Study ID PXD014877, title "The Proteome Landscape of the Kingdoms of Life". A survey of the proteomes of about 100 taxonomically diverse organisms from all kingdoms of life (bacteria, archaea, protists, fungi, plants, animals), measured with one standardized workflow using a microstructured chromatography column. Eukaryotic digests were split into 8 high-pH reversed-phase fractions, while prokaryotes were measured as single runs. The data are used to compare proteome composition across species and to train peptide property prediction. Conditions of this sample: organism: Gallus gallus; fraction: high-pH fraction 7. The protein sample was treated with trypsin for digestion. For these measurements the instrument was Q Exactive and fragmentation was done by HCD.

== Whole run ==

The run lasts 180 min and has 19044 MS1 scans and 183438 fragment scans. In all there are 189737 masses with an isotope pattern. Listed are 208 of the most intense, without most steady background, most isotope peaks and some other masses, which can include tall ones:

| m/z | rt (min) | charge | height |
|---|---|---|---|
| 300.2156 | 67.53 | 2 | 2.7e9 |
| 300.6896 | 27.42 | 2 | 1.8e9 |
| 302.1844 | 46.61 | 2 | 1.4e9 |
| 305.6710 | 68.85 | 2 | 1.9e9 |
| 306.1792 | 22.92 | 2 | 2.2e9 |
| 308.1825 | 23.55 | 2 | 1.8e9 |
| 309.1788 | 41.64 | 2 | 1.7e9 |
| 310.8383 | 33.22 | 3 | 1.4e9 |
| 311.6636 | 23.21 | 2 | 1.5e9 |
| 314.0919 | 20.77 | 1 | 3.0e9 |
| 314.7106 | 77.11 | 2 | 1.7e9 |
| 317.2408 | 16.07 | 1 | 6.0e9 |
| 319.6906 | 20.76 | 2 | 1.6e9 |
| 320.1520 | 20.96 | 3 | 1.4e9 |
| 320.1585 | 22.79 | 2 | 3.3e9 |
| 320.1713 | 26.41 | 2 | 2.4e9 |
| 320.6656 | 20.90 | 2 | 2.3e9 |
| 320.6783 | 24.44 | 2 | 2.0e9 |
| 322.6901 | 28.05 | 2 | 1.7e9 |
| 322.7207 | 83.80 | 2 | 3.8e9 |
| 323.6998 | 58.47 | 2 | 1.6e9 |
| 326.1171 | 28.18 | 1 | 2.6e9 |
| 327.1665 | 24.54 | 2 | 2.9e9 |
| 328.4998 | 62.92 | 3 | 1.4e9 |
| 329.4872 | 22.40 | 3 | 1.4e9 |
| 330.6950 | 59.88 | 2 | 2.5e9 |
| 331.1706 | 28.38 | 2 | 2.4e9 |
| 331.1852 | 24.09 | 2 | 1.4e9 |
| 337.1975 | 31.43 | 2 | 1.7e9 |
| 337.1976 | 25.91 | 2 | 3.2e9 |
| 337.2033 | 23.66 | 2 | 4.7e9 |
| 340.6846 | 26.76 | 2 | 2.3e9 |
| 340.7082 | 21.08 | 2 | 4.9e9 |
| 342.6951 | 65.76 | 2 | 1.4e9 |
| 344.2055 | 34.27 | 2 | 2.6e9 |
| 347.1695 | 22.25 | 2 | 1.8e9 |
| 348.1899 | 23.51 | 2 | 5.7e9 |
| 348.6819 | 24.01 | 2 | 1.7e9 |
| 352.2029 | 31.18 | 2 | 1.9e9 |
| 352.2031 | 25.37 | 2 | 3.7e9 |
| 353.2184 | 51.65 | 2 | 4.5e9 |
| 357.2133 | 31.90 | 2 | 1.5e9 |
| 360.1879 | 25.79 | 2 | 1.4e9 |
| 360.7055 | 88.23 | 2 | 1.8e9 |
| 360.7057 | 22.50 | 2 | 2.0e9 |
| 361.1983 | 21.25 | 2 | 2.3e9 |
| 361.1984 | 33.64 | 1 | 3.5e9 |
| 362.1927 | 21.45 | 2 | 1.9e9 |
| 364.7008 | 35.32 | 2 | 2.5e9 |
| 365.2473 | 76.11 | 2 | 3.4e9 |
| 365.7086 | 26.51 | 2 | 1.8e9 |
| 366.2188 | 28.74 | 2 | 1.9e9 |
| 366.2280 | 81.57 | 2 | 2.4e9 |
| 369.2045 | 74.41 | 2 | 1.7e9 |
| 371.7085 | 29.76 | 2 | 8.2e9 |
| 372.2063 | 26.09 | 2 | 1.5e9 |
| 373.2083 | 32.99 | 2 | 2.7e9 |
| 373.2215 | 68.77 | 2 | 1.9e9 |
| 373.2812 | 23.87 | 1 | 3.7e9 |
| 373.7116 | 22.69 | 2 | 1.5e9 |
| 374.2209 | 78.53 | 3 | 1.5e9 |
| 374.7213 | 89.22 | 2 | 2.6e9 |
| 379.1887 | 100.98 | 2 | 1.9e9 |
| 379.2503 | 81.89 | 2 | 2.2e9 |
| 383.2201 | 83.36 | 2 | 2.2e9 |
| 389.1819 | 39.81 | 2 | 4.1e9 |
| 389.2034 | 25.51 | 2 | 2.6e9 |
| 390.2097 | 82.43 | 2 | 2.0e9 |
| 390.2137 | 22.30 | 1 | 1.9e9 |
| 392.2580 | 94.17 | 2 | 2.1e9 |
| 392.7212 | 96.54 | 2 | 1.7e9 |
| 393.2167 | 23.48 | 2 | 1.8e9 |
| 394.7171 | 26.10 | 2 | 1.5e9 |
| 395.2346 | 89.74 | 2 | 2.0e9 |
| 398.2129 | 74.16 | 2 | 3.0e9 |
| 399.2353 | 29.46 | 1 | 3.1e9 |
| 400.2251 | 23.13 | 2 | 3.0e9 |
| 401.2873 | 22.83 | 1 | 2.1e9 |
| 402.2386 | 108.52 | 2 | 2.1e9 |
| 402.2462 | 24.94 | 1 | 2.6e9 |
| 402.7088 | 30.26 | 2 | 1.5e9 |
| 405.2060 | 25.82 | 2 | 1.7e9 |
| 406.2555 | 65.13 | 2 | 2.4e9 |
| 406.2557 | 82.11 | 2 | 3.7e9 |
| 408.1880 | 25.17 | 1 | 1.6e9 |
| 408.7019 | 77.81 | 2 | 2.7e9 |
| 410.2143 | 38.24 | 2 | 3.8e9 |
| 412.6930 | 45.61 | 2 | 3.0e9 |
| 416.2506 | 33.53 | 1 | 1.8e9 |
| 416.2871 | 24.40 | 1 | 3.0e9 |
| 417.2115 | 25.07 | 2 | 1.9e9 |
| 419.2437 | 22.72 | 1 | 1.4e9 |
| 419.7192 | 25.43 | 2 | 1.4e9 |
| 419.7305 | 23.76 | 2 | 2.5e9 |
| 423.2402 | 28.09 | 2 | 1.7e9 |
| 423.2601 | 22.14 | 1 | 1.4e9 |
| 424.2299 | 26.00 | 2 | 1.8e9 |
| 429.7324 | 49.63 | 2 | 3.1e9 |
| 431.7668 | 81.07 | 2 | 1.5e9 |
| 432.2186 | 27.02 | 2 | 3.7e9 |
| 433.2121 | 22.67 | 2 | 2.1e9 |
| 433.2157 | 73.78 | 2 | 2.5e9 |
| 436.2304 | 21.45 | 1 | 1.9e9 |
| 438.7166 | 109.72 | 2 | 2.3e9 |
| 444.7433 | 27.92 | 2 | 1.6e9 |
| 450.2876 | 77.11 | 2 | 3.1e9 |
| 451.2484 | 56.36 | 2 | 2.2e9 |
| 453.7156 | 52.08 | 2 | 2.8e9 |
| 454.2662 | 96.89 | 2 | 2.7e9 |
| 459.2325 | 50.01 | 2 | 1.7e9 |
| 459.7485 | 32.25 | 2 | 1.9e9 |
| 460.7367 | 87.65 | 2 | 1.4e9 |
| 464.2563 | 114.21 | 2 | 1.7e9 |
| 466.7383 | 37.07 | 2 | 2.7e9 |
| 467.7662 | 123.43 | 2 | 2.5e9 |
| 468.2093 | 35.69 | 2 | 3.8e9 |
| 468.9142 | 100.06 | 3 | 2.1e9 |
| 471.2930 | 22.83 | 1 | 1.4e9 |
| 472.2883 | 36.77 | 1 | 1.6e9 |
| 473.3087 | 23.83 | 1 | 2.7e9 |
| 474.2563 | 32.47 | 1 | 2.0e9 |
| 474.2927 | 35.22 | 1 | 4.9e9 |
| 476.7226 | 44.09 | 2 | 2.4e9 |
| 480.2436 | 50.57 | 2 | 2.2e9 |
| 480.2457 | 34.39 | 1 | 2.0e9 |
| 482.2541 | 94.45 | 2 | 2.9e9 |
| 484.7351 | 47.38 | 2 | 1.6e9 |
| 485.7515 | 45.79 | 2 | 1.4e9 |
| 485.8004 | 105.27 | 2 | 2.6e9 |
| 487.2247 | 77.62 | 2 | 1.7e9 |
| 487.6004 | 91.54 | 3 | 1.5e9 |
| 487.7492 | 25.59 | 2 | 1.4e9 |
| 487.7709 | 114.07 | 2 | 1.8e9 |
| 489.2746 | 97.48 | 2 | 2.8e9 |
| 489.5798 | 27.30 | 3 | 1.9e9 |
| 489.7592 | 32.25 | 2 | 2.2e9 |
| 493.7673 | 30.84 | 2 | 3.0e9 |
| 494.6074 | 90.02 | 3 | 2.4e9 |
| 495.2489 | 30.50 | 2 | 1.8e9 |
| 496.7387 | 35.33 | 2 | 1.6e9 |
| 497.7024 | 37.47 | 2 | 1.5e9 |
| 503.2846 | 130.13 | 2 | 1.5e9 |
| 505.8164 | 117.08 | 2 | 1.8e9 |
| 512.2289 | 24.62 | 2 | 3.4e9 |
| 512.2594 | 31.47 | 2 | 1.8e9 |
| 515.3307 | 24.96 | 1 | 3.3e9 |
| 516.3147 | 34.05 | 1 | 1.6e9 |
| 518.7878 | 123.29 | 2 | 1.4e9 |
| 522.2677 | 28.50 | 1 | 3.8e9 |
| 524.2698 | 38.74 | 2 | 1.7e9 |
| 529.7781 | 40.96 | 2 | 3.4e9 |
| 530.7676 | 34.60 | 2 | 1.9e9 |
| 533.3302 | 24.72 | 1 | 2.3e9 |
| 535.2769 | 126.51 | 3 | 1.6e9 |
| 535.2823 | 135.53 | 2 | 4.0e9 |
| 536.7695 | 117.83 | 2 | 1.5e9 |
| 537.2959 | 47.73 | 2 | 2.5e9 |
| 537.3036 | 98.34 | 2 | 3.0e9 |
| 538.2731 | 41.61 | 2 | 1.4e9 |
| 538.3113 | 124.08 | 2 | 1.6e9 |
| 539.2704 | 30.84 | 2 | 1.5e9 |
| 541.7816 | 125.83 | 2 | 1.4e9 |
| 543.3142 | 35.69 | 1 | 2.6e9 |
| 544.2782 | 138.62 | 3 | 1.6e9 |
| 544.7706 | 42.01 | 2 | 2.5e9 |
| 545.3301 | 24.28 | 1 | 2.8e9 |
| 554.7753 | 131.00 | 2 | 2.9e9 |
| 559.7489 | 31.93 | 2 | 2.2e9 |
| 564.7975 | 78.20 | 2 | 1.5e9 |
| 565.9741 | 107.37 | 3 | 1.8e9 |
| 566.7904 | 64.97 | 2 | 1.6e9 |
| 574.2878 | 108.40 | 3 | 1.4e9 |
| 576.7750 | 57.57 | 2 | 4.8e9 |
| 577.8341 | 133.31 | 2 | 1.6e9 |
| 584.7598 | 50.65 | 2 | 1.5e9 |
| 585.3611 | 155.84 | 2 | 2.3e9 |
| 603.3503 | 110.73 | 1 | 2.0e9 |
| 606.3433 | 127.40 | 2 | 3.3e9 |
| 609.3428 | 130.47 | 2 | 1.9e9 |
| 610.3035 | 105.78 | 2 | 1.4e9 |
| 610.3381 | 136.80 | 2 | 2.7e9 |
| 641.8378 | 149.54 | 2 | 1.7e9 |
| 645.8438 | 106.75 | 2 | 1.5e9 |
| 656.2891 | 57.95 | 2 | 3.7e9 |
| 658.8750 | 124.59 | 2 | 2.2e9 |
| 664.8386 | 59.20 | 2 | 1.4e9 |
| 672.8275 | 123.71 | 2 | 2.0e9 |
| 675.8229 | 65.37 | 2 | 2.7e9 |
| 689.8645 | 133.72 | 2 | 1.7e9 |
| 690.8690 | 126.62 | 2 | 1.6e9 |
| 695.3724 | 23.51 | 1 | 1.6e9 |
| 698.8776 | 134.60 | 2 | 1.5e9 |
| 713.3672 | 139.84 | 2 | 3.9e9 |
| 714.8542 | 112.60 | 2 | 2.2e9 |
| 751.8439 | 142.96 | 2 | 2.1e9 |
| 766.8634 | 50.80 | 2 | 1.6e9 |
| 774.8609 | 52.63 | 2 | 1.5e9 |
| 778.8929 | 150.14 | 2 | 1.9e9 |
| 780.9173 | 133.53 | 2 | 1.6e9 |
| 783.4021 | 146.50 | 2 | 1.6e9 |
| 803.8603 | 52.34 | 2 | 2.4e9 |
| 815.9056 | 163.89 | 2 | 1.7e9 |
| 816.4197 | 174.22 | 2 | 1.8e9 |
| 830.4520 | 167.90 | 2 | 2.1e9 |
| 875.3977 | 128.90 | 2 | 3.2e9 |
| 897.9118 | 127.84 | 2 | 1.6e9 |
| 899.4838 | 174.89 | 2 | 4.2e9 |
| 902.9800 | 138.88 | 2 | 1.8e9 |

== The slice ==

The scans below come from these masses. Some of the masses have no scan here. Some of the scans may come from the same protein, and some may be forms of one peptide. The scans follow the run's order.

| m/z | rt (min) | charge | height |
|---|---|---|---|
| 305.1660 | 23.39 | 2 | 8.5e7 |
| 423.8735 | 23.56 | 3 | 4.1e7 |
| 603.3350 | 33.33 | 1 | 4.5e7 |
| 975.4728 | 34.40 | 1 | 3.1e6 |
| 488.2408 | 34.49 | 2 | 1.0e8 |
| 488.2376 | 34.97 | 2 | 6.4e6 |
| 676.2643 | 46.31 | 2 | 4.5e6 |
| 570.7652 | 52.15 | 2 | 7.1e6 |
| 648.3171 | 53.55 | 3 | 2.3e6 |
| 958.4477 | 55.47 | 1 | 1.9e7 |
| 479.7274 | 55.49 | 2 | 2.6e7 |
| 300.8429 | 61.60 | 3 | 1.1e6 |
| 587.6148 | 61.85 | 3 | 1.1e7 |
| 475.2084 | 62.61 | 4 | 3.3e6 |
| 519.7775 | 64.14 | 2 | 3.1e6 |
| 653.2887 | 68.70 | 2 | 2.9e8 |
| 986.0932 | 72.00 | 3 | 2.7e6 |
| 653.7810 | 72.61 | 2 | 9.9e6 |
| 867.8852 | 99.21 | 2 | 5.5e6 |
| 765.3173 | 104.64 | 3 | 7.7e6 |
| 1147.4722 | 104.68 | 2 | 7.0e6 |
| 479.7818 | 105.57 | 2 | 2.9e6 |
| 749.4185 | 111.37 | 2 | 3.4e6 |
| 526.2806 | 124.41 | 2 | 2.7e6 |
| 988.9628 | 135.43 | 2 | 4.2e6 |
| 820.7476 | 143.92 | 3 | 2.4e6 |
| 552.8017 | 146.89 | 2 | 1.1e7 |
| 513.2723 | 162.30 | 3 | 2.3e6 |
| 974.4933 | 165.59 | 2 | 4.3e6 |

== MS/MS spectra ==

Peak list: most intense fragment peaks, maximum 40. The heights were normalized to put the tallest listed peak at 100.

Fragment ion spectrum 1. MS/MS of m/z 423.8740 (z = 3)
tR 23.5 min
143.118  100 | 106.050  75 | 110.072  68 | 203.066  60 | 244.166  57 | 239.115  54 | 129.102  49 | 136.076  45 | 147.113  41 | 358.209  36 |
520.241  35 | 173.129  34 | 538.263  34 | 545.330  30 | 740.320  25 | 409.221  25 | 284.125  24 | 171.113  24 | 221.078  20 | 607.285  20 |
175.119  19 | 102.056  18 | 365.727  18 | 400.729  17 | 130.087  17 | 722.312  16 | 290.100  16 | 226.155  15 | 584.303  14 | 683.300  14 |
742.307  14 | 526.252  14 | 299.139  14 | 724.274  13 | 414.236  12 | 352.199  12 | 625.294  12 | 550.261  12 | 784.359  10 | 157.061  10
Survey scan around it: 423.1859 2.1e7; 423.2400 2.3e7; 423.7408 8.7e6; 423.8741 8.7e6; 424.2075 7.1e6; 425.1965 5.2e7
Peak identities:
ion	m/z
immonium E	102.06
immonium H	110.07
y1-H2O	129.10
y1-NH3	130.09
a2	143.12
y1	147.11
b2	171.11
y3	358.21
y10²⁺	550.26
y7	784.36
Putative peptide: AVESVSHSDPNK 75%
Protein: EBNA1 binding protein 2 (EBNA1BP2, A0A8V0ZNT5), if the peptide is right

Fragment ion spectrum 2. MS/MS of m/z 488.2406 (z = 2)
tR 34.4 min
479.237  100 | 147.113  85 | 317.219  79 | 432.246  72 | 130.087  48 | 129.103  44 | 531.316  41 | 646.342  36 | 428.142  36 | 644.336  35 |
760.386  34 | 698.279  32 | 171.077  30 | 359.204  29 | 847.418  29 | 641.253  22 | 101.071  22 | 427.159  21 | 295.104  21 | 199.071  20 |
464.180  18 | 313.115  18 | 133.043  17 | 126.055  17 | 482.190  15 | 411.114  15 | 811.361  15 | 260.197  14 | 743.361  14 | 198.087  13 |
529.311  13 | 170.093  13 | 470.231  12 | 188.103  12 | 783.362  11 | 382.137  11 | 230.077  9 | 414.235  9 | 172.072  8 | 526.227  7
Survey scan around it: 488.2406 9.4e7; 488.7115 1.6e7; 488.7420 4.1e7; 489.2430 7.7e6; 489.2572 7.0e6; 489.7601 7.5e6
Peak identities:
ion	m/z
a1	101.07
y1-H2O	129.10
y1-NH3	130.09
y1	147.11
a2	188.10
b2-H2O	198.09
b2-NH3	199.07
ND internal	230.08
y2	260.20
b3-NH3	313.12
y3	317.22
y4-H2O	414.24
b4-H2O	427.16
b4-NH3	428.14
y4	432.25
precursor-H2O²⁺	479.24
b5-H2O	526.23
y5	531.32
b6-H2O	641.25
y6	646.34
b7-H2O	698.28
y7-NH3	743.36
y7	760.39
b8-H2O	811.36
y8	847.42
Putative peptide: QSNDVDGLK 99%
Protein: EBNA1 binding protein 2 (EBNA1BP2, A0A8V0ZNT5)

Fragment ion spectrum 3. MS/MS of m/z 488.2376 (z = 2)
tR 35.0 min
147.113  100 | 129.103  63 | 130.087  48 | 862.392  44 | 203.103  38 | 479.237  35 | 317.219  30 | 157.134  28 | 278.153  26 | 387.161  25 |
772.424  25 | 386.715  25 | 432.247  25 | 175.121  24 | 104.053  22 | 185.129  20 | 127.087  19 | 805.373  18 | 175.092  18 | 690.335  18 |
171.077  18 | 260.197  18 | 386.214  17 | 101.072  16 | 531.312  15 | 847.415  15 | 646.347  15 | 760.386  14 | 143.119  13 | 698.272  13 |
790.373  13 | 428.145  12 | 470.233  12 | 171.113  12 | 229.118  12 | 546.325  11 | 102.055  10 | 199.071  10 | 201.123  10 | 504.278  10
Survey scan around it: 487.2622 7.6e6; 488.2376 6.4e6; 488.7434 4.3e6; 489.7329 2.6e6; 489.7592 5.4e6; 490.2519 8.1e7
Same precursor as scan 2. The peaks in common include scan 2's y1, y2, y3, y4, y5, y6, y7 and y8.
Peak identities:
ion	m/z
a1	101.07
y1-H2O	129.10
y1-NH3	130.09
y1	147.11
b2-NH3	199.07
y2	260.20
y3	317.22
b4-NH3	428.15
y4	432.25
precursor-H2O²⁺	479.24
y5	531.31
y6	646.35
b7-H2O	698.27
y7	760.39
y8	847.42
Putative peptide: QSNDVDGLK 90%
Protein: EBNA1 binding protein 2 (EBNA1BP2, A0A8V0ZNT5)

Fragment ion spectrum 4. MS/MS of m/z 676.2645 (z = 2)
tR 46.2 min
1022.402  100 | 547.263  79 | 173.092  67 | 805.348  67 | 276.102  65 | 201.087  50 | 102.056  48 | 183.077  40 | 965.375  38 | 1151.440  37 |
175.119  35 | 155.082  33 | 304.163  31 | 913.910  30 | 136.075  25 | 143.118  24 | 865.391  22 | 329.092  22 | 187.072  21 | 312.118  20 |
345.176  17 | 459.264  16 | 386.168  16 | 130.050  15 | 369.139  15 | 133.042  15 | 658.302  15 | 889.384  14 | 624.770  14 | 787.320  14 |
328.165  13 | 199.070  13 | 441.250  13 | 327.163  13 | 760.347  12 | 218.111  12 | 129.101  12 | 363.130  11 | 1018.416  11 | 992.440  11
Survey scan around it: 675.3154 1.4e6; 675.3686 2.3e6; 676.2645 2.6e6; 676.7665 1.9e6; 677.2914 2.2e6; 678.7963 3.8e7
Peak identities:
ion	m/z
a1	102.06
immonium C(cam)	133.04
a2	173.09
y1	175.12
b2-H2O	183.08
EG internal	187.07
b2	201.09
y2	304.16
b3-H2O	312.12
b4-H2O	369.14
y4	547.26
y5-H2O	658.30
y6	805.35
y7	965.38
y8	1022.40
y9	1151.44
Putative peptide: EAEGC(+57.02)EEGWER 99%
Protein: Programmed cell death 7 (PDCD7, A0A8V0Z1W3)

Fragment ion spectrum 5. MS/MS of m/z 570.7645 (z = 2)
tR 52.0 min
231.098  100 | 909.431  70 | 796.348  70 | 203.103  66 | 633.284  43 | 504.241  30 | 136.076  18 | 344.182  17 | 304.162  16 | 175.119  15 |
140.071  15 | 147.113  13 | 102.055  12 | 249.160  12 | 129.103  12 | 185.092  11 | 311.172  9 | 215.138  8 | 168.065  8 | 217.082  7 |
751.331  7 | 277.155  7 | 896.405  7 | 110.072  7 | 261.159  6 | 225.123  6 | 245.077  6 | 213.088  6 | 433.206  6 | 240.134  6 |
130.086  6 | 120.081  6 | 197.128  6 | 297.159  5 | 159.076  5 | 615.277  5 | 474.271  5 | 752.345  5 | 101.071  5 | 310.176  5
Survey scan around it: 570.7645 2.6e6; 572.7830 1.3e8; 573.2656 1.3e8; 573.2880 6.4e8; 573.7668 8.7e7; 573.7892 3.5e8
Peak identities:
ion	m/z
immonium E	102.06
immonium Y	136.08
y1	175.12
a2	203.10
b2-H2O	213.09
b2	231.10
LY-CO internal	249.16
LY internal	277.16
y2	304.16
b3	344.18
y3	433.21
y4	504.24
y5-H2O	615.28
y5	633.28
y6	796.35
y7	909.43
Putative peptide: TELYEAEER selected as M+1 99%
Protein: Programmed cell death 7 (PDCD7, A0A8V0Z1W3)

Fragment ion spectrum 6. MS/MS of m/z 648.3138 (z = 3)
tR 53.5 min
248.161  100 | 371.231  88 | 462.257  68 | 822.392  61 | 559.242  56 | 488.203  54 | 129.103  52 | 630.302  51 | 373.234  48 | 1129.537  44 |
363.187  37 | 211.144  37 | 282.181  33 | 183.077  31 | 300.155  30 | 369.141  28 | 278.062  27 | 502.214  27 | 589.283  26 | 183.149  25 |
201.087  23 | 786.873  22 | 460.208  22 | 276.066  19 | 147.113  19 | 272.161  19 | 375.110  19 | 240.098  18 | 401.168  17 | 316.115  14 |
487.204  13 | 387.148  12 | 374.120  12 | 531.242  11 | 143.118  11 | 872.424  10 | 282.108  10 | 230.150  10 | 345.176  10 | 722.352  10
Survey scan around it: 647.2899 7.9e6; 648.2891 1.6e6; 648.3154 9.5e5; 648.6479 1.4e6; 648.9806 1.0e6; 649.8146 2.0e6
Peak identities:
ion	m/z
y1-H2O	129.10
y1	147.11
b2-H2O	183.08
b2	201.09
a3	272.16
b3	300.16
AED internal	316.12
y3-H2O	345.18
y3	363.19
AEDA internal	387.15
y5	589.28
y13²⁺	722.35
y14²⁺	786.87
y15²⁺	822.39
y10	1129.54
Putative peptide: (+42.01)-SAVAEDAKPEDAKPESEK 90%
Protein: C2H2-type domain-containing protein (LOC101748694, A0A8V0Y582)

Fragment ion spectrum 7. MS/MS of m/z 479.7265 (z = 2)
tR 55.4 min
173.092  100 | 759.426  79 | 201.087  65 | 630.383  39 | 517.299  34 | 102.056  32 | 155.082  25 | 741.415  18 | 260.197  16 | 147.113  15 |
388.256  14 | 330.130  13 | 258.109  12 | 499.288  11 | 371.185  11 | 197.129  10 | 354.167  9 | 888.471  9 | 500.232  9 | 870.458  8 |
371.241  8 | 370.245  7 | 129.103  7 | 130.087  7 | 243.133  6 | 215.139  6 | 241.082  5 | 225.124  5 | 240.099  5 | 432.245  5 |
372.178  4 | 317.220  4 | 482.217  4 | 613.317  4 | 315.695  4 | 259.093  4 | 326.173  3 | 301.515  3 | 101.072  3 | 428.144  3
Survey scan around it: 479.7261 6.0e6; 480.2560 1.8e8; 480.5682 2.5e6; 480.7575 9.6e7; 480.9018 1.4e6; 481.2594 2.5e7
Against scan 3, this peptide measures about 17.02 Da lighter. Recurring here: scan 3's y1, y2, y3 and y4.
Peak identities:
ion	m/z
immonium Q	101.07
y1-H2O	129.10
y1-NH3	130.09
y1	147.11
y2	260.20
y3	317.22
y7-NH3²⁺	372.18
b4	428.14
y4	432.25
Putative peptide: (-17.03)-QSNDVDGLK 90%
Protein: EBNA1 binding protein 2 (EBNA1BP2, A0A8V0ZNT5)

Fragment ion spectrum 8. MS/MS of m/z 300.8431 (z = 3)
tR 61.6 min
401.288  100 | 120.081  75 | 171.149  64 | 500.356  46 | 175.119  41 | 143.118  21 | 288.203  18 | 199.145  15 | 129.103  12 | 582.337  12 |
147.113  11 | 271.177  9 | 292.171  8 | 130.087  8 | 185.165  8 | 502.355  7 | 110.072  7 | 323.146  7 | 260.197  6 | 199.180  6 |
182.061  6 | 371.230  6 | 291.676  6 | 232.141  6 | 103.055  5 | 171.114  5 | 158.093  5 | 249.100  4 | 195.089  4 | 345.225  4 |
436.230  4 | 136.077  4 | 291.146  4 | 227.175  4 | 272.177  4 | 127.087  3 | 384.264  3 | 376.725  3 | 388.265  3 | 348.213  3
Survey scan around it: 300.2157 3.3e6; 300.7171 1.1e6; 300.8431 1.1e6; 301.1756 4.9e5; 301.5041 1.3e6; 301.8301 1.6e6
Peak identities:
ion	m/z
immonium H	110.07
immonium F	120.08
y1-H2O	129.10
y1-NH3	130.09
y1	147.11
y2	260.20
y5²⁺	291.68
GHQ internal	323.15
y6²⁺	348.21
y3-NH3	371.23
y7²⁺	376.73
LGHQ internal	436.23
y5	582.34
Putative peptide: FGLGHQLK selected as M+1 90%
Protein: Protein mono-ADP-ribosyltransferase PARP8 (PARP8, Q8N3A8, Homo sapiens)

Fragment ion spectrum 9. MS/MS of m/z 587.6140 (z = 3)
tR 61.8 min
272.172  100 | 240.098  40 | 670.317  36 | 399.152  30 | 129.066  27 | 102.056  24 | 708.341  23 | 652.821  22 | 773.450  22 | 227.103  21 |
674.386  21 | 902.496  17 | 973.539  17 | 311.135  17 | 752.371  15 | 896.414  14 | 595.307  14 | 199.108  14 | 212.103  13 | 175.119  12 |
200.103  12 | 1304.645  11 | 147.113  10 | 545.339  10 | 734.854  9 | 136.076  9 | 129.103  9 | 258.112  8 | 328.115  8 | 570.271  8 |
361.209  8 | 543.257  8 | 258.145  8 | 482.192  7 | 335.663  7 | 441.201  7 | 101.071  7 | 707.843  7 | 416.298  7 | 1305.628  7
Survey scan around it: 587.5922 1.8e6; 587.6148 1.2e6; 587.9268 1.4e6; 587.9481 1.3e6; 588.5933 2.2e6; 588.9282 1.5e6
Peak identities:
ion	m/z
immonium Q	101.07
a1	102.06
y1-H2O	129.10
y1	147.11
QA internal	200.10
b2-H2O	240.10
b2	258.11
b3-H2O	311.14
y3	416.30
y4	545.34
y10²⁺	595.31
y11²⁺	652.82
y5	674.39
y12-H2O²⁺	707.84
y12-NH3²⁺	708.34
y13²⁺	752.37
y6	773.45
y7	902.50
y8	973.54
y11	1304.65
Putative peptide: EQAQDSEAEVEELRK 99%
Protein: Oxidation resistance protein 1 (OXR1, A0A8V0YI40)

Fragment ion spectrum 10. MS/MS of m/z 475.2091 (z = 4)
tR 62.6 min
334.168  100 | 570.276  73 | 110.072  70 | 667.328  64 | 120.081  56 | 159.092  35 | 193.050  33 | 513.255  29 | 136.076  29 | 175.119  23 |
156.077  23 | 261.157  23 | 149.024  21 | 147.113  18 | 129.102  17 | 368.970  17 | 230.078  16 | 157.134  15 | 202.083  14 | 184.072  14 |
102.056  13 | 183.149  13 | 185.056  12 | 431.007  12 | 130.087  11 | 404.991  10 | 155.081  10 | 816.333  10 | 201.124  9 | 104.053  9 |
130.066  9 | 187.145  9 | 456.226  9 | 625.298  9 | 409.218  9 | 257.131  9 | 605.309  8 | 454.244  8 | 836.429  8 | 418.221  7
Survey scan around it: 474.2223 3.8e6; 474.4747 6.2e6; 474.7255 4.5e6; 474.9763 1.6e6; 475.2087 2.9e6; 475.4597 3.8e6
Peak identities:
ion	m/z
immonium H	110.07
immonium F	120.08
immonium Y	136.08
PG internal	155.08
immonium W	159.09
y1	175.12
a2	202.08
b2	230.08
y5²⁺	257.13
y7²⁺	334.17
y5	513.26
y6	570.28
y7	667.33
Putative peptide: NDWGSHHYSFPGGGSHR 90%
Protein: C2H2-type domain-containing protein (LOC101748694, A0A8V0Y582)

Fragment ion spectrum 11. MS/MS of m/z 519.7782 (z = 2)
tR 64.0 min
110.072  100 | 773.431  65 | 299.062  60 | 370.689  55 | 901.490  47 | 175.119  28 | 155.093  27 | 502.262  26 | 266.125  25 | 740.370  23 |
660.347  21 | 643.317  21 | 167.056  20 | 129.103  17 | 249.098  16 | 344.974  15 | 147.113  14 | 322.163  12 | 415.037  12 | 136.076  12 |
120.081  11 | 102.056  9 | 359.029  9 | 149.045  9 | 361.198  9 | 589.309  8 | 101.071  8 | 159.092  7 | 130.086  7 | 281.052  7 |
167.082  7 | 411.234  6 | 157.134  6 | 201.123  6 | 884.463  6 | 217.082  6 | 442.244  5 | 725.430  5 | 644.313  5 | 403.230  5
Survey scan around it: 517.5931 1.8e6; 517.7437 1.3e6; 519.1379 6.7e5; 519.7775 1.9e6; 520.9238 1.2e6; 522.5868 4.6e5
Peak identities:
ion	m/z
immonium Q	101.07
immonium E	102.06
immonium H	110.07
immonium W	159.09
y1	175.12
b2-NH3	249.10
b2	266.13
y5-NH3²⁺	322.16
b3-H2O	361.20
y3	403.23
y7-H2O²⁺	442.24
y4	589.31
y5-NH3	643.32
y5	660.35
y6	773.43
y7-NH3	884.46
y7	901.49
Putative peptide: HQLAWVER 99%
Protein: EBNA1 binding protein 2 (EBNA1BP2, A0A8V0ZNT5)

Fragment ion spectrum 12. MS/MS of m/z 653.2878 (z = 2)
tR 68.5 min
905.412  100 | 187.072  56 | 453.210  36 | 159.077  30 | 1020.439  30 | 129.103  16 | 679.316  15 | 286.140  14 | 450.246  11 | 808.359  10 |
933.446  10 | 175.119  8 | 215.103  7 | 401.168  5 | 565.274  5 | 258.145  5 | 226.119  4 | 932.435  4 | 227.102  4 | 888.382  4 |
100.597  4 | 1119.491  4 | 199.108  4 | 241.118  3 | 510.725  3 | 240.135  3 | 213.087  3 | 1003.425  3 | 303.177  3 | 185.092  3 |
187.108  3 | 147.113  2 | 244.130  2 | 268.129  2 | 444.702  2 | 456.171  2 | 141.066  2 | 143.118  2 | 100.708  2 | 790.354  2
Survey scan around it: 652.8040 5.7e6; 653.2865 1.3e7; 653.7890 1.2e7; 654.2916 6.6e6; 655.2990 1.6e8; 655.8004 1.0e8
Peak identities:
ion	m/z
a2	159.08
y1	175.12
DP-CO internal	185.09
b2	187.07
VD-CO internal	187.11
PE-CO internal	199.11
DP internal	213.09
VD internal	215.10
PE internal	227.10
a3	258.15
b3-H2O	268.13
b3	286.14
y2	303.18
b4	401.17
y3	450.25
y7²⁺	453.21
DPEN internal	456.17
y8²⁺	510.73
y4	565.27
y5	679.32
y6-H2O	790.35
y6	808.36
y7-NH3	888.38
y7	905.41
y8	1020.44
Putative peptide: DAVDPENDFQR 99%
Protein: EBNA1 binding protein 2 (EBNA1BP2, A0A8V0ZNT5)

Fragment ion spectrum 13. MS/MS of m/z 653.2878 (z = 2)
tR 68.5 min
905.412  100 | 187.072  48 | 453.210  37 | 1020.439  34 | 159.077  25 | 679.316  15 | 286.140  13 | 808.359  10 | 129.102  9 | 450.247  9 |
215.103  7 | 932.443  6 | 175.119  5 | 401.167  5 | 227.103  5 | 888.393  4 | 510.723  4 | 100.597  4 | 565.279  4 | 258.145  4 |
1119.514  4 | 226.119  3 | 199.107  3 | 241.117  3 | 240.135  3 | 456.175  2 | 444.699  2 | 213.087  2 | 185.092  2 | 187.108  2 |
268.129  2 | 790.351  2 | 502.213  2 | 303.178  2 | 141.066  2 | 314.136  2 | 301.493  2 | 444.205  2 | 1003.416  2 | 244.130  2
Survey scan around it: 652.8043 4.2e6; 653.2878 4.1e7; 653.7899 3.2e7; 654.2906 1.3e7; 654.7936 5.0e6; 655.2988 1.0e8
The same precursor as scan 12 and at about the same time. Recurring here: that scan's y3, y4, y5, y6, y7, y7²⁺, y8 and y8²⁺.
Peak identities:
ion	m/z
a2	159.08
y1	175.12
DP-CO internal	185.09
b2	187.07
VD-CO internal	187.11
PE-CO internal	199.11
DP internal	213.09
VD internal	215.10
PE internal	227.10
a3	258.15
b3-H2O	268.13
b3	286.14
y2	303.18
b4	401.17
y7-H2O²⁺	444.21
y7-NH3²⁺	444.70
y3	450.25
y7²⁺	453.21
DPEN internal	456.18
y8-NH3²⁺	502.21
y8²⁺	510.72
y4	565.28
y5	679.32
y6-H2O	790.35
y6	808.36
y7-NH3	888.39
y7	905.41
y8	1020.44
y9	1119.51
Putative peptide: DAVDPENDFQR 99%
Protein: EBNA1 binding protein 2 (EBNA1BP2, A0A8V0ZNT5)

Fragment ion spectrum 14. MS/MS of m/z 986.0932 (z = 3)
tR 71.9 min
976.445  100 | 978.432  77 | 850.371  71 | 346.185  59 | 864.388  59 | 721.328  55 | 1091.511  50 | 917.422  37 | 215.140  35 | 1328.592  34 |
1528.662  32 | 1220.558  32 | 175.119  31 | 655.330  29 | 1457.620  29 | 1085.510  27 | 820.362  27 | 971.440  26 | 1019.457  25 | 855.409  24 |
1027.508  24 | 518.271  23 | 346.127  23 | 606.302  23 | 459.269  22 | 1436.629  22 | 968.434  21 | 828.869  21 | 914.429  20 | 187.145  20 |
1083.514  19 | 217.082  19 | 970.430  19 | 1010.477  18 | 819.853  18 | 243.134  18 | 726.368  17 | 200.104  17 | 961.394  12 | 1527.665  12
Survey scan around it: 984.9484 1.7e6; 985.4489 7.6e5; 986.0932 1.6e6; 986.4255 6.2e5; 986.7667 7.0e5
Peak identities:
ion	m/z
y1	175.12
a2	187.15
b2	215.14
TD internal	217.08
EL internal	243.13
EES internal	346.13
y3	346.19
y4	459.27
y5	606.30
y6	721.33
y7	850.37
y8-CH4SO	914.43
y8-NH3	961.39
y8	978.43
b9	1019.46
y9	1091.51
y10	1220.56
y12	1436.63
Putative peptide: LTDTSKDEENQEESEELQEDM(+15.99)LGNR selected as M+1 95%
Protein: Cell division cycle and apoptosis regulator protein 1 (CCAR1, A0A8V0ZTK7)

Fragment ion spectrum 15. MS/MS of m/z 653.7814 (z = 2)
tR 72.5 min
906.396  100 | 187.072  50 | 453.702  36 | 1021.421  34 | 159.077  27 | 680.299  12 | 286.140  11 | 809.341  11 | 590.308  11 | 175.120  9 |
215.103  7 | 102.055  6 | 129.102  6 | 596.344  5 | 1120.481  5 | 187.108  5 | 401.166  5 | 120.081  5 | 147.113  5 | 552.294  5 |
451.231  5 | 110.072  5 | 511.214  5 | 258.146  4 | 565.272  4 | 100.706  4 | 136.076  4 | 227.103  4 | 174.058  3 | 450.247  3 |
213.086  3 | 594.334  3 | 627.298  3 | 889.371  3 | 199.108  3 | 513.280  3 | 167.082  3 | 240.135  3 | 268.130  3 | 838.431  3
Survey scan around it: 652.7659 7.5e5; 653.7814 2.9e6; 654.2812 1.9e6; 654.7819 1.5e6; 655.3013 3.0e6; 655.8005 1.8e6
Against scan 12, this peptide measures about 0.99 Da heavier. Shared peaks include that scan's b2, b3, b4, y1, y3 and y4. Shifted by that mass, divided by the ion's charge: that scan's y5 to 680.30, y6 to 809.34, y7 to 906.40, y7²⁺ to 453.70, y8 to 1021.42.
Peak identities:
ion	m/z
immonium E	102.06
immonium F	120.08
a2	159.08
y1	175.12
b2	187.07
VD-CO internal	187.11
PE-CO internal	199.11
DP internal	213.09
VD internal	215.10
PE internal	227.10
a3	258.15
b3-H2O	268.13
b3	286.14
b4	401.17
y3	450.25
y7²⁺	453.70
y8²⁺	511.21
y4	565.27
y5	680.30
y6	809.34
y7-NH3	889.37
y7	906.40
y8	1021.42
y9	1120.48
Putative peptide: DAVDPEN(+0.98)DFQR 95%
Protein: EBNA1 binding protein 2 (EBNA1BP2, A0A8V0ZNT5)

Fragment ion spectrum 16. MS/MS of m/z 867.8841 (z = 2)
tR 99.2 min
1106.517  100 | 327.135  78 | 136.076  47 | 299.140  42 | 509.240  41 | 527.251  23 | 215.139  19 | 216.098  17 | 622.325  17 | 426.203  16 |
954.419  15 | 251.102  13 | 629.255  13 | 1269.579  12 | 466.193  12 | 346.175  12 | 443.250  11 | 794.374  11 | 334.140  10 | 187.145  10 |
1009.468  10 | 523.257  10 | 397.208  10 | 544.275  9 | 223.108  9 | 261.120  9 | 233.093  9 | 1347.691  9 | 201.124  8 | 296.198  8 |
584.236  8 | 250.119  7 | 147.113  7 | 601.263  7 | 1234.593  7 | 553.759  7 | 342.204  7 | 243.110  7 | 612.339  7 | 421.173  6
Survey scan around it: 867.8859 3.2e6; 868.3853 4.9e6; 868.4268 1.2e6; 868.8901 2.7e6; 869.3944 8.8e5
Peak identities:
ion	m/z
immonium Y	136.08
y1	147.11
TN internal	216.10
a2	223.11
b2-H2O	233.09
b2	251.10
b3-H2O	334.14
y3	397.21
b4	466.19
y4-NH3	527.25
y4	544.28
y9²⁺	553.76
a5	601.26
b5	629.26
y6	794.37
y8	1009.47
y9	1106.52
y10	1269.58
Putative peptide: YSTNYPSQSYFSYK 99%
Protein: C2H2-type domain-containing protein (LOC101748694, A0A8V0Y582)

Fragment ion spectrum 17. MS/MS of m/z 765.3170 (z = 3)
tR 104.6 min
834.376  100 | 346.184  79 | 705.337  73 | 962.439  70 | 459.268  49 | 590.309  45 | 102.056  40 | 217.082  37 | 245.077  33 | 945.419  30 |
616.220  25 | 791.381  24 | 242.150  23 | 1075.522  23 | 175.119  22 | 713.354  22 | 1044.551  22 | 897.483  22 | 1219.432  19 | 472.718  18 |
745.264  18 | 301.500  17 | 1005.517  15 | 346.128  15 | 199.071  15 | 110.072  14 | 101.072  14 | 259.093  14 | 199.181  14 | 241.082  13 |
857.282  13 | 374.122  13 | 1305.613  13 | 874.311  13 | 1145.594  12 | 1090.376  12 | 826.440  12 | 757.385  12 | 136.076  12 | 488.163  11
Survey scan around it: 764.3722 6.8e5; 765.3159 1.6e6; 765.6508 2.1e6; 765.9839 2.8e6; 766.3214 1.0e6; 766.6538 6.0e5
Peak identities:
ion	m/z
immonium Q	101.07
immonium E	102.06
y1	175.12
a2	217.08
EE-H2O internal	241.08
LQ internal	242.15
b2	245.08
EE internal	259.09
a3	346.13
y3	346.18
b3	374.12
y4	459.27
y8-H2O²⁺	472.72
b4	488.16
y5	590.31
b5	616.22
y6	705.34
b6	745.26
y7	834.38
b7-NH3	857.28
b7	874.31
y8-NH3	945.42
y8	962.44
y9	1075.52
b9	1090.38
b10	1219.43
Putative peptide: DEENQEESEELQEDMLGNR 99%
Protein: Cell division cycle and apoptosis regulator protein 1 (CCAR1, A0A8V0ZTK7)

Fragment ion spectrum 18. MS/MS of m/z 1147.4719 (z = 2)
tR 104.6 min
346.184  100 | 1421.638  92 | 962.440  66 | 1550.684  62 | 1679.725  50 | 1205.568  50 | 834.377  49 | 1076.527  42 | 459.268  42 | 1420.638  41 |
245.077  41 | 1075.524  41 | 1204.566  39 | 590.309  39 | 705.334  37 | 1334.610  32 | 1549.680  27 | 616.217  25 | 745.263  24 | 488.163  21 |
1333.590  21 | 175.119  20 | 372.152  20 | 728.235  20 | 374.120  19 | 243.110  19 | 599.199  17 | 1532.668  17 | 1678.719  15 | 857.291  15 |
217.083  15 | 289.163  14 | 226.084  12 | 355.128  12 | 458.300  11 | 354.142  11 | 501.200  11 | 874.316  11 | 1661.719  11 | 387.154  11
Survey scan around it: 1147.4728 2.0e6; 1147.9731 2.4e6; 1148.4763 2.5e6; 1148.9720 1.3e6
Same neutral mass as scan 17, in a different charge state and at about the same time. Recurring here: that scan's y1, y3, y4, y5, y6, y7, y8 and y9.
Peak identities:
ion	m/z
y1	175.12
a2	217.08
NQ internal	243.11
b2	245.08
y2	289.16
y3	346.18
ENQ-H2O internal	354.14
ENQ internal	372.15
b3	374.12
QEE internal	387.15
y4	459.27
b4	488.16
y5	590.31
b5-NH3	599.20
b5	616.22
y6	705.33
b6-NH3	728.24
b6	745.26
y7	834.38
y8	962.44
y9	1075.52
y9 isotope	1076.53
y10	1204.57
y10 isotope	1205.57
y12	1420.64
y13-NH3	1532.67
y13	1549.68
y14	1678.72
Putative peptide: DEENQEESEELQEDMLGNR 99%
Protein: Cell division cycle and apoptosis regulator protein 1 (CCAR1, A0A8V0ZTK7)

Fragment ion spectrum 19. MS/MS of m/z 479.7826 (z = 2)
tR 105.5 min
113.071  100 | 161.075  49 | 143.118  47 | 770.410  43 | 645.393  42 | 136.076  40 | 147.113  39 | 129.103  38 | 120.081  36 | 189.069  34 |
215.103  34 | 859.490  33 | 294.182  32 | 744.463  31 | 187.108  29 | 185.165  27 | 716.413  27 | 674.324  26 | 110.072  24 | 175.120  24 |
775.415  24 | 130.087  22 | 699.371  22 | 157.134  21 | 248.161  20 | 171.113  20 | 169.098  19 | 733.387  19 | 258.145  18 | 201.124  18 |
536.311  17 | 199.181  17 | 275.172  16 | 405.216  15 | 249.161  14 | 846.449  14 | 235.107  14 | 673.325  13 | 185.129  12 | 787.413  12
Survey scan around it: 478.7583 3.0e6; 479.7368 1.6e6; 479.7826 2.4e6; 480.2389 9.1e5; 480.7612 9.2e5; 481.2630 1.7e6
Peak identities:
ion	m/z
y1-H2O	129.10
y1-NH3	130.09
y1	147.11
a2	187.11
b2	215.10
y2-NH3	258.15
y2	275.17
y6	645.39
y7	744.46
y8	859.49
Putative peptide: VDVGSLLQK 99%
Protein: Cell division cycle and apoptosis regulator protein 1 (CCAR1, A0A8V0ZTK7)

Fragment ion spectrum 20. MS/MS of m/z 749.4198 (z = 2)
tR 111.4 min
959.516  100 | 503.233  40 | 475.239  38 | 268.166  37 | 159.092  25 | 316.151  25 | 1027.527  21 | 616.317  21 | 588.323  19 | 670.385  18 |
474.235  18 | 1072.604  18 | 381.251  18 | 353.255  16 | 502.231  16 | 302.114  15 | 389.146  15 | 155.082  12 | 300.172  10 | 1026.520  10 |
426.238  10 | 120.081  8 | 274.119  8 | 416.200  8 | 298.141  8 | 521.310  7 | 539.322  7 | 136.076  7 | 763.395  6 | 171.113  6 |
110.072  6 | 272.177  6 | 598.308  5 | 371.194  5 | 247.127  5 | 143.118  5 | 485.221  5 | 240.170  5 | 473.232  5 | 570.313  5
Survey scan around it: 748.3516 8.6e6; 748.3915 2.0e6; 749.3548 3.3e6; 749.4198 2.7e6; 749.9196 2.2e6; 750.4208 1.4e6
Peak identities:
ion	m/z
PGL internal	268.17
PGLL internal	381.25
b5	426.24
b6-H2O	521.31
b6	539.32
y14²⁺	670.39
y8	763.40
y10	959.52
y11	1072.60
Putative peptide: ASPGLLPVSNGSTLGK 90%
Protein: Myocyte enhancer factor 2D (MEF2D, A0A1D5NYL4)

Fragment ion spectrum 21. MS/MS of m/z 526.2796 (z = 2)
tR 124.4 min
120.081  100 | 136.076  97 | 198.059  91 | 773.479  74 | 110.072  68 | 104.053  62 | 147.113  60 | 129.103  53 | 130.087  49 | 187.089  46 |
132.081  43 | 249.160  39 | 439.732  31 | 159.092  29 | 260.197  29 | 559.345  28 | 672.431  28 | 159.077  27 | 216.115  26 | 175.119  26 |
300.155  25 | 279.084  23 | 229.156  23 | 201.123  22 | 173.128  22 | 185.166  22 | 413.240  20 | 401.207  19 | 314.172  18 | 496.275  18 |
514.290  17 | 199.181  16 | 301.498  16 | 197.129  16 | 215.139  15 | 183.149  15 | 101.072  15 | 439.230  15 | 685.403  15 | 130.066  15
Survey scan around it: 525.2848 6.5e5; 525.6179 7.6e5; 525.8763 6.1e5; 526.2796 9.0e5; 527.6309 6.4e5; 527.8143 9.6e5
Peak identities: none
Putative peptide: none found

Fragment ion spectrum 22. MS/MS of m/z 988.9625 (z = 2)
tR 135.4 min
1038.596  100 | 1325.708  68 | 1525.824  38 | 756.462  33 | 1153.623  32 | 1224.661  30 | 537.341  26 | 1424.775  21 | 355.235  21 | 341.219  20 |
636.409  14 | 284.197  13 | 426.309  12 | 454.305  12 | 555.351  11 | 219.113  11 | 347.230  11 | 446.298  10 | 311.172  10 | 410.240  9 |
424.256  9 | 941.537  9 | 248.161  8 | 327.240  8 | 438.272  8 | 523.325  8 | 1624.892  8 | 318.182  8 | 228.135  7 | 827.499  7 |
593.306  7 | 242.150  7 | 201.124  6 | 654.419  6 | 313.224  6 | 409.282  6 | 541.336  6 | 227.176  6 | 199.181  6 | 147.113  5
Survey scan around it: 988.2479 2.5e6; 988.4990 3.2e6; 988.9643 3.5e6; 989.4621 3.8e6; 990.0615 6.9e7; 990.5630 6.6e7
Peak identities: none
Putative peptide: no peptide assigned

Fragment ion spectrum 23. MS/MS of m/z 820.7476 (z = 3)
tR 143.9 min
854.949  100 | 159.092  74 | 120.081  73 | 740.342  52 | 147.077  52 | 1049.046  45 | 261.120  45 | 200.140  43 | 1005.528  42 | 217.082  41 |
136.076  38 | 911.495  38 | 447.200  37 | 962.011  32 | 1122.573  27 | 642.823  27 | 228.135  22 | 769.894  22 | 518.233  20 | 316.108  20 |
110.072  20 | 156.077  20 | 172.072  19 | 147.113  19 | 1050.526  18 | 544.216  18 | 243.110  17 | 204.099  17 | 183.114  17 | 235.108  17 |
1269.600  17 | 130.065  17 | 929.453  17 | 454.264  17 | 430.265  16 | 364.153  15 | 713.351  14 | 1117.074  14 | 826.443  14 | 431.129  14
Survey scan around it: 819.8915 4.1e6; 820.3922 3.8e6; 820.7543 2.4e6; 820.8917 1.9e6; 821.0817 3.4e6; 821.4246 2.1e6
Peak identities:
ion	m/z
immonium F	120.08
y1	147.11
b2	217.08
FS internal	235.11
b3	364.15
y4	430.27
y14²⁺	713.35
y15²⁺	769.89
y16²⁺	826.44
y17²⁺	854.95
y18²⁺	911.50
y9	929.45
y19²⁺	962.01
y20²⁺	1005.53
y21²⁺	1049.05
y22²⁺	1122.57
y13	1269.60
Putative peptide: TDFSSTLGLLRPGGEPEGESPSVK 99%
Protein: Myocyte enhancer factor 2D (MEF2D, A0A1D5NYL4)

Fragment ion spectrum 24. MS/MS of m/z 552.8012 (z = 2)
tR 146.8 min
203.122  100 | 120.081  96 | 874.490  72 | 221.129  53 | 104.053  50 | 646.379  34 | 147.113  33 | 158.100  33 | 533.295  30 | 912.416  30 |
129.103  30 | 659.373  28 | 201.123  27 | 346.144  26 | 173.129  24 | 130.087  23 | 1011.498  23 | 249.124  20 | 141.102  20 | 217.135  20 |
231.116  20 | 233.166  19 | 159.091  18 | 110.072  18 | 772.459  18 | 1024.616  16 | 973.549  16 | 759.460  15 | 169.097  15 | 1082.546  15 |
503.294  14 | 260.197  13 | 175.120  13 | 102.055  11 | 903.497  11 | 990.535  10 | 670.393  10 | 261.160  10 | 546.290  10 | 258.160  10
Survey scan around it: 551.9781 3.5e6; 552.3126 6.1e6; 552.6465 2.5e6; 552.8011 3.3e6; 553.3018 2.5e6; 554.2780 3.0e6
Peak identities:
ion	m/z
immonium E	102.06
immonium M	104.05
y1-H2O	129.10
y1-NH3	130.09
y1	147.11
a2	203.12
b2	231.12
b3	346.14
y5	533.30
y6	646.38
y7	759.46
y8	874.49
y9	973.55
Putative peptide: MVDILGSLEK 98%
Protein: Programmed cell death 7 (PDCD7, A0A8V0Z1W3)

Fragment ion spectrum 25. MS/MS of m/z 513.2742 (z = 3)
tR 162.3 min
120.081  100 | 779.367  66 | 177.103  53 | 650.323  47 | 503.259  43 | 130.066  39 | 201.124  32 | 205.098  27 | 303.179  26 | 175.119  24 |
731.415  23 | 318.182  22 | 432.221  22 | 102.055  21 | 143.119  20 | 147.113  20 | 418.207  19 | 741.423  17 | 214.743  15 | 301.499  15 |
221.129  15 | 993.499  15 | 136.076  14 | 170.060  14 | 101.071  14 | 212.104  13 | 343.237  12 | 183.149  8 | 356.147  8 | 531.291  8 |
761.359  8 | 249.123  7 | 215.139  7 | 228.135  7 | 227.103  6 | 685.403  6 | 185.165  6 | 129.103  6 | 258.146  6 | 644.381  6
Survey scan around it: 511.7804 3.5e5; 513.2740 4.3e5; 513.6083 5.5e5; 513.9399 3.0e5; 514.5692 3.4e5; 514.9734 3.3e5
Peak identities:
ion	m/z
immonium Q	101.07
immonium E	102.06
immonium F	120.08
y1	175.12
a2	177.10
b2	205.10
TI internal	215.14
VQ internal	228.14
y2	303.18
b3	318.18
y3	432.22
y4	503.26
y5	650.32
b7-H2O	741.42
y6-H2O	761.36
y6	779.37
y8	993.50
Putative peptide: GFLVQTIEFAEQR 99%
Protein: Protein mono-ADP-ribosyltransferase PARP8 (PARP8, Q8N3A8, Homo sapiens)

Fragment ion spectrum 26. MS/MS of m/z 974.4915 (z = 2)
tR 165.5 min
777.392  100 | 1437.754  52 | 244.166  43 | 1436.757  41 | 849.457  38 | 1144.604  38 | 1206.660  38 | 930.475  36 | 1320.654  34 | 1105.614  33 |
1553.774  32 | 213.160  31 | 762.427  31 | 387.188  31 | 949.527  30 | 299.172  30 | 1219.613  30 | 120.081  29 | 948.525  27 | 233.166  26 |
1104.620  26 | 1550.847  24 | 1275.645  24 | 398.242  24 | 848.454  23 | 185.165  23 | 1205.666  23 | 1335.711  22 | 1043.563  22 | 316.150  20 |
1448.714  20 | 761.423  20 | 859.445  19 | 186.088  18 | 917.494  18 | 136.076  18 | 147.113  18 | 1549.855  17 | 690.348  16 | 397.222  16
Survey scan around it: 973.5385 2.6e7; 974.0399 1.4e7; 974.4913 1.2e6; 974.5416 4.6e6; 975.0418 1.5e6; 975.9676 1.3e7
Peak identities:
ion	m/z
b3	316.15
b4	387.19
y12	1219.61
y13	1320.65
y14	1448.71
Putative peptide: DSLALQTGSSAGGISEWLR 90%
Protein: C2H2-type domain-containing protein (LOC101748694, A0A8V0Y582)

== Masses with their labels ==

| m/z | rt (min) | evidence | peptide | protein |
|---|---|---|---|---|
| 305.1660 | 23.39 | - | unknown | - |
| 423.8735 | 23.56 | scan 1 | AVESVSHSDPNK (uncertain) | EBNA1BP2, if the peptide is right |
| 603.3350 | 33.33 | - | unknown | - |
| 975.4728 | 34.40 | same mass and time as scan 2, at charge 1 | QSNDVDGLK | EBNA1BP2 |
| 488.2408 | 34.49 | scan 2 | QSNDVDGLK | EBNA1BP2 |
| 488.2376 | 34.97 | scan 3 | QSNDVDGLK | EBNA1BP2 |
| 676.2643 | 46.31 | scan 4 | EAEGC(+57.02)EEGWER | PDCD7 |
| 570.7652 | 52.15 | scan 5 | TELYEAEER selected as M+1 | PDCD7 |
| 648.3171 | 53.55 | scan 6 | (+42.01)-SAVAEDAKPEDAKPESEK | C2H2-type domain-containing protein (A0A8V0Y582) |
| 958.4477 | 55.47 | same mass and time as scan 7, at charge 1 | (-17.03)-QSNDVDGLK | EBNA1BP2 |
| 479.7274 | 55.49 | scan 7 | (-17.03)-QSNDVDGLK | EBNA1BP2 |
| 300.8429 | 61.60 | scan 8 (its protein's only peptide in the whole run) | FGLGHQLK selected as M+1 | PARP8 (rests on one peptide) |
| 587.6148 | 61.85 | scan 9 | EQAQDSEAEVEELRK | OXR1 |
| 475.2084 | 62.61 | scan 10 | NDWGSHHYSFPGGGSHR | C2H2-type domain-containing protein (A0A8V0Y582) |
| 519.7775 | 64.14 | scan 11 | HQLAWVER | EBNA1BP2 |
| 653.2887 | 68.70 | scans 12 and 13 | DAVDPENDFQR | EBNA1BP2 |
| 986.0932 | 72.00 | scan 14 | LTDTSKDEENQEESEELQEDM(+15.99)LGNR selected as M+1 | CCAR1 |
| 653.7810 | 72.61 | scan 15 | DAVDPEN(+0.98)DFQR | EBNA1BP2 |
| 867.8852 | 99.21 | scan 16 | YSTNYPSQSYFSYK | C2H2-type domain-containing protein (A0A8V0Y582) |
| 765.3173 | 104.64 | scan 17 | DEENQEESEELQEDMLGNR | CCAR1 |
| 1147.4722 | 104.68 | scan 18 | DEENQEESEELQEDMLGNR | CCAR1 |
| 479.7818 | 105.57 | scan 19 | VDVGSLLQK | CCAR1 |
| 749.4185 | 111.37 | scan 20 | ASPGLLPVSNGSTLGK | MEF2D |
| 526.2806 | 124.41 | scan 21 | unknown | - |
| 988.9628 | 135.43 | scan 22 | unknown | - |
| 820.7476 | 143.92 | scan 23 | TDFSSTLGLLRPGGEPEGESPSVK | MEF2D |
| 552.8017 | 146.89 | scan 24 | MVDILGSLEK | PDCD7 |
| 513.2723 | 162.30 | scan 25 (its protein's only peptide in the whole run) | GFLVQTIEFAEQR | PARP8 (rests on one peptide) |
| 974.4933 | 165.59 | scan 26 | DSLALQTGSSAGGISEWLR | C2H2-type domain-containing protein (A0A8V0Y582) |

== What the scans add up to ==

- Scans 2, 3, 7, 11, 12, 13 and 15: 3 peptides of EBNA1 binding protein 2 (EBNA1BP2, A0A8V0ZNT5). These scans cover residues 46-54, 62-69 and 92-102 of its 303 residues. Scan 1 may belong here too.
- Scans 4, 5 and 24: 3 peptides of Programmed cell death 7 (PDCD7, A0A8V0Z1W3). These scans cover residues 148-158, 266-275 and 314-322 of its 434 residues.
- Scans 6, 10, 16 and 26: 4 peptides of C2H2-type domain-containing protein (LOC101748694, A0A8V0Y582). These scans cover residues 2-19, 350-368, 452-465 and 549-565 of its 617 residues.
- Scans 8 and 25: 2 peptides of Protein mono-ADP-ribosyltransferase PARP8 (PARP8, Q8N3A8, Homo sapiens). These scans cover residues 238-245 and 489-501 of its 854 residues.
- Scans 14, 17, 18 and 19: 3 peptides of Cell division cycle and apoptosis regulator protein 1 (CCAR1, A0A8V0ZTK7). These scans cover residues 992-1016 and 1045-1053 of its 1163 residues.
- Scans 20 and 23: 2 peptides of Myocyte enhancer factor 2D (MEF2D, A0A1D5NYL4). These scans cover residues 275-290 and 538-561 of its 570 residues.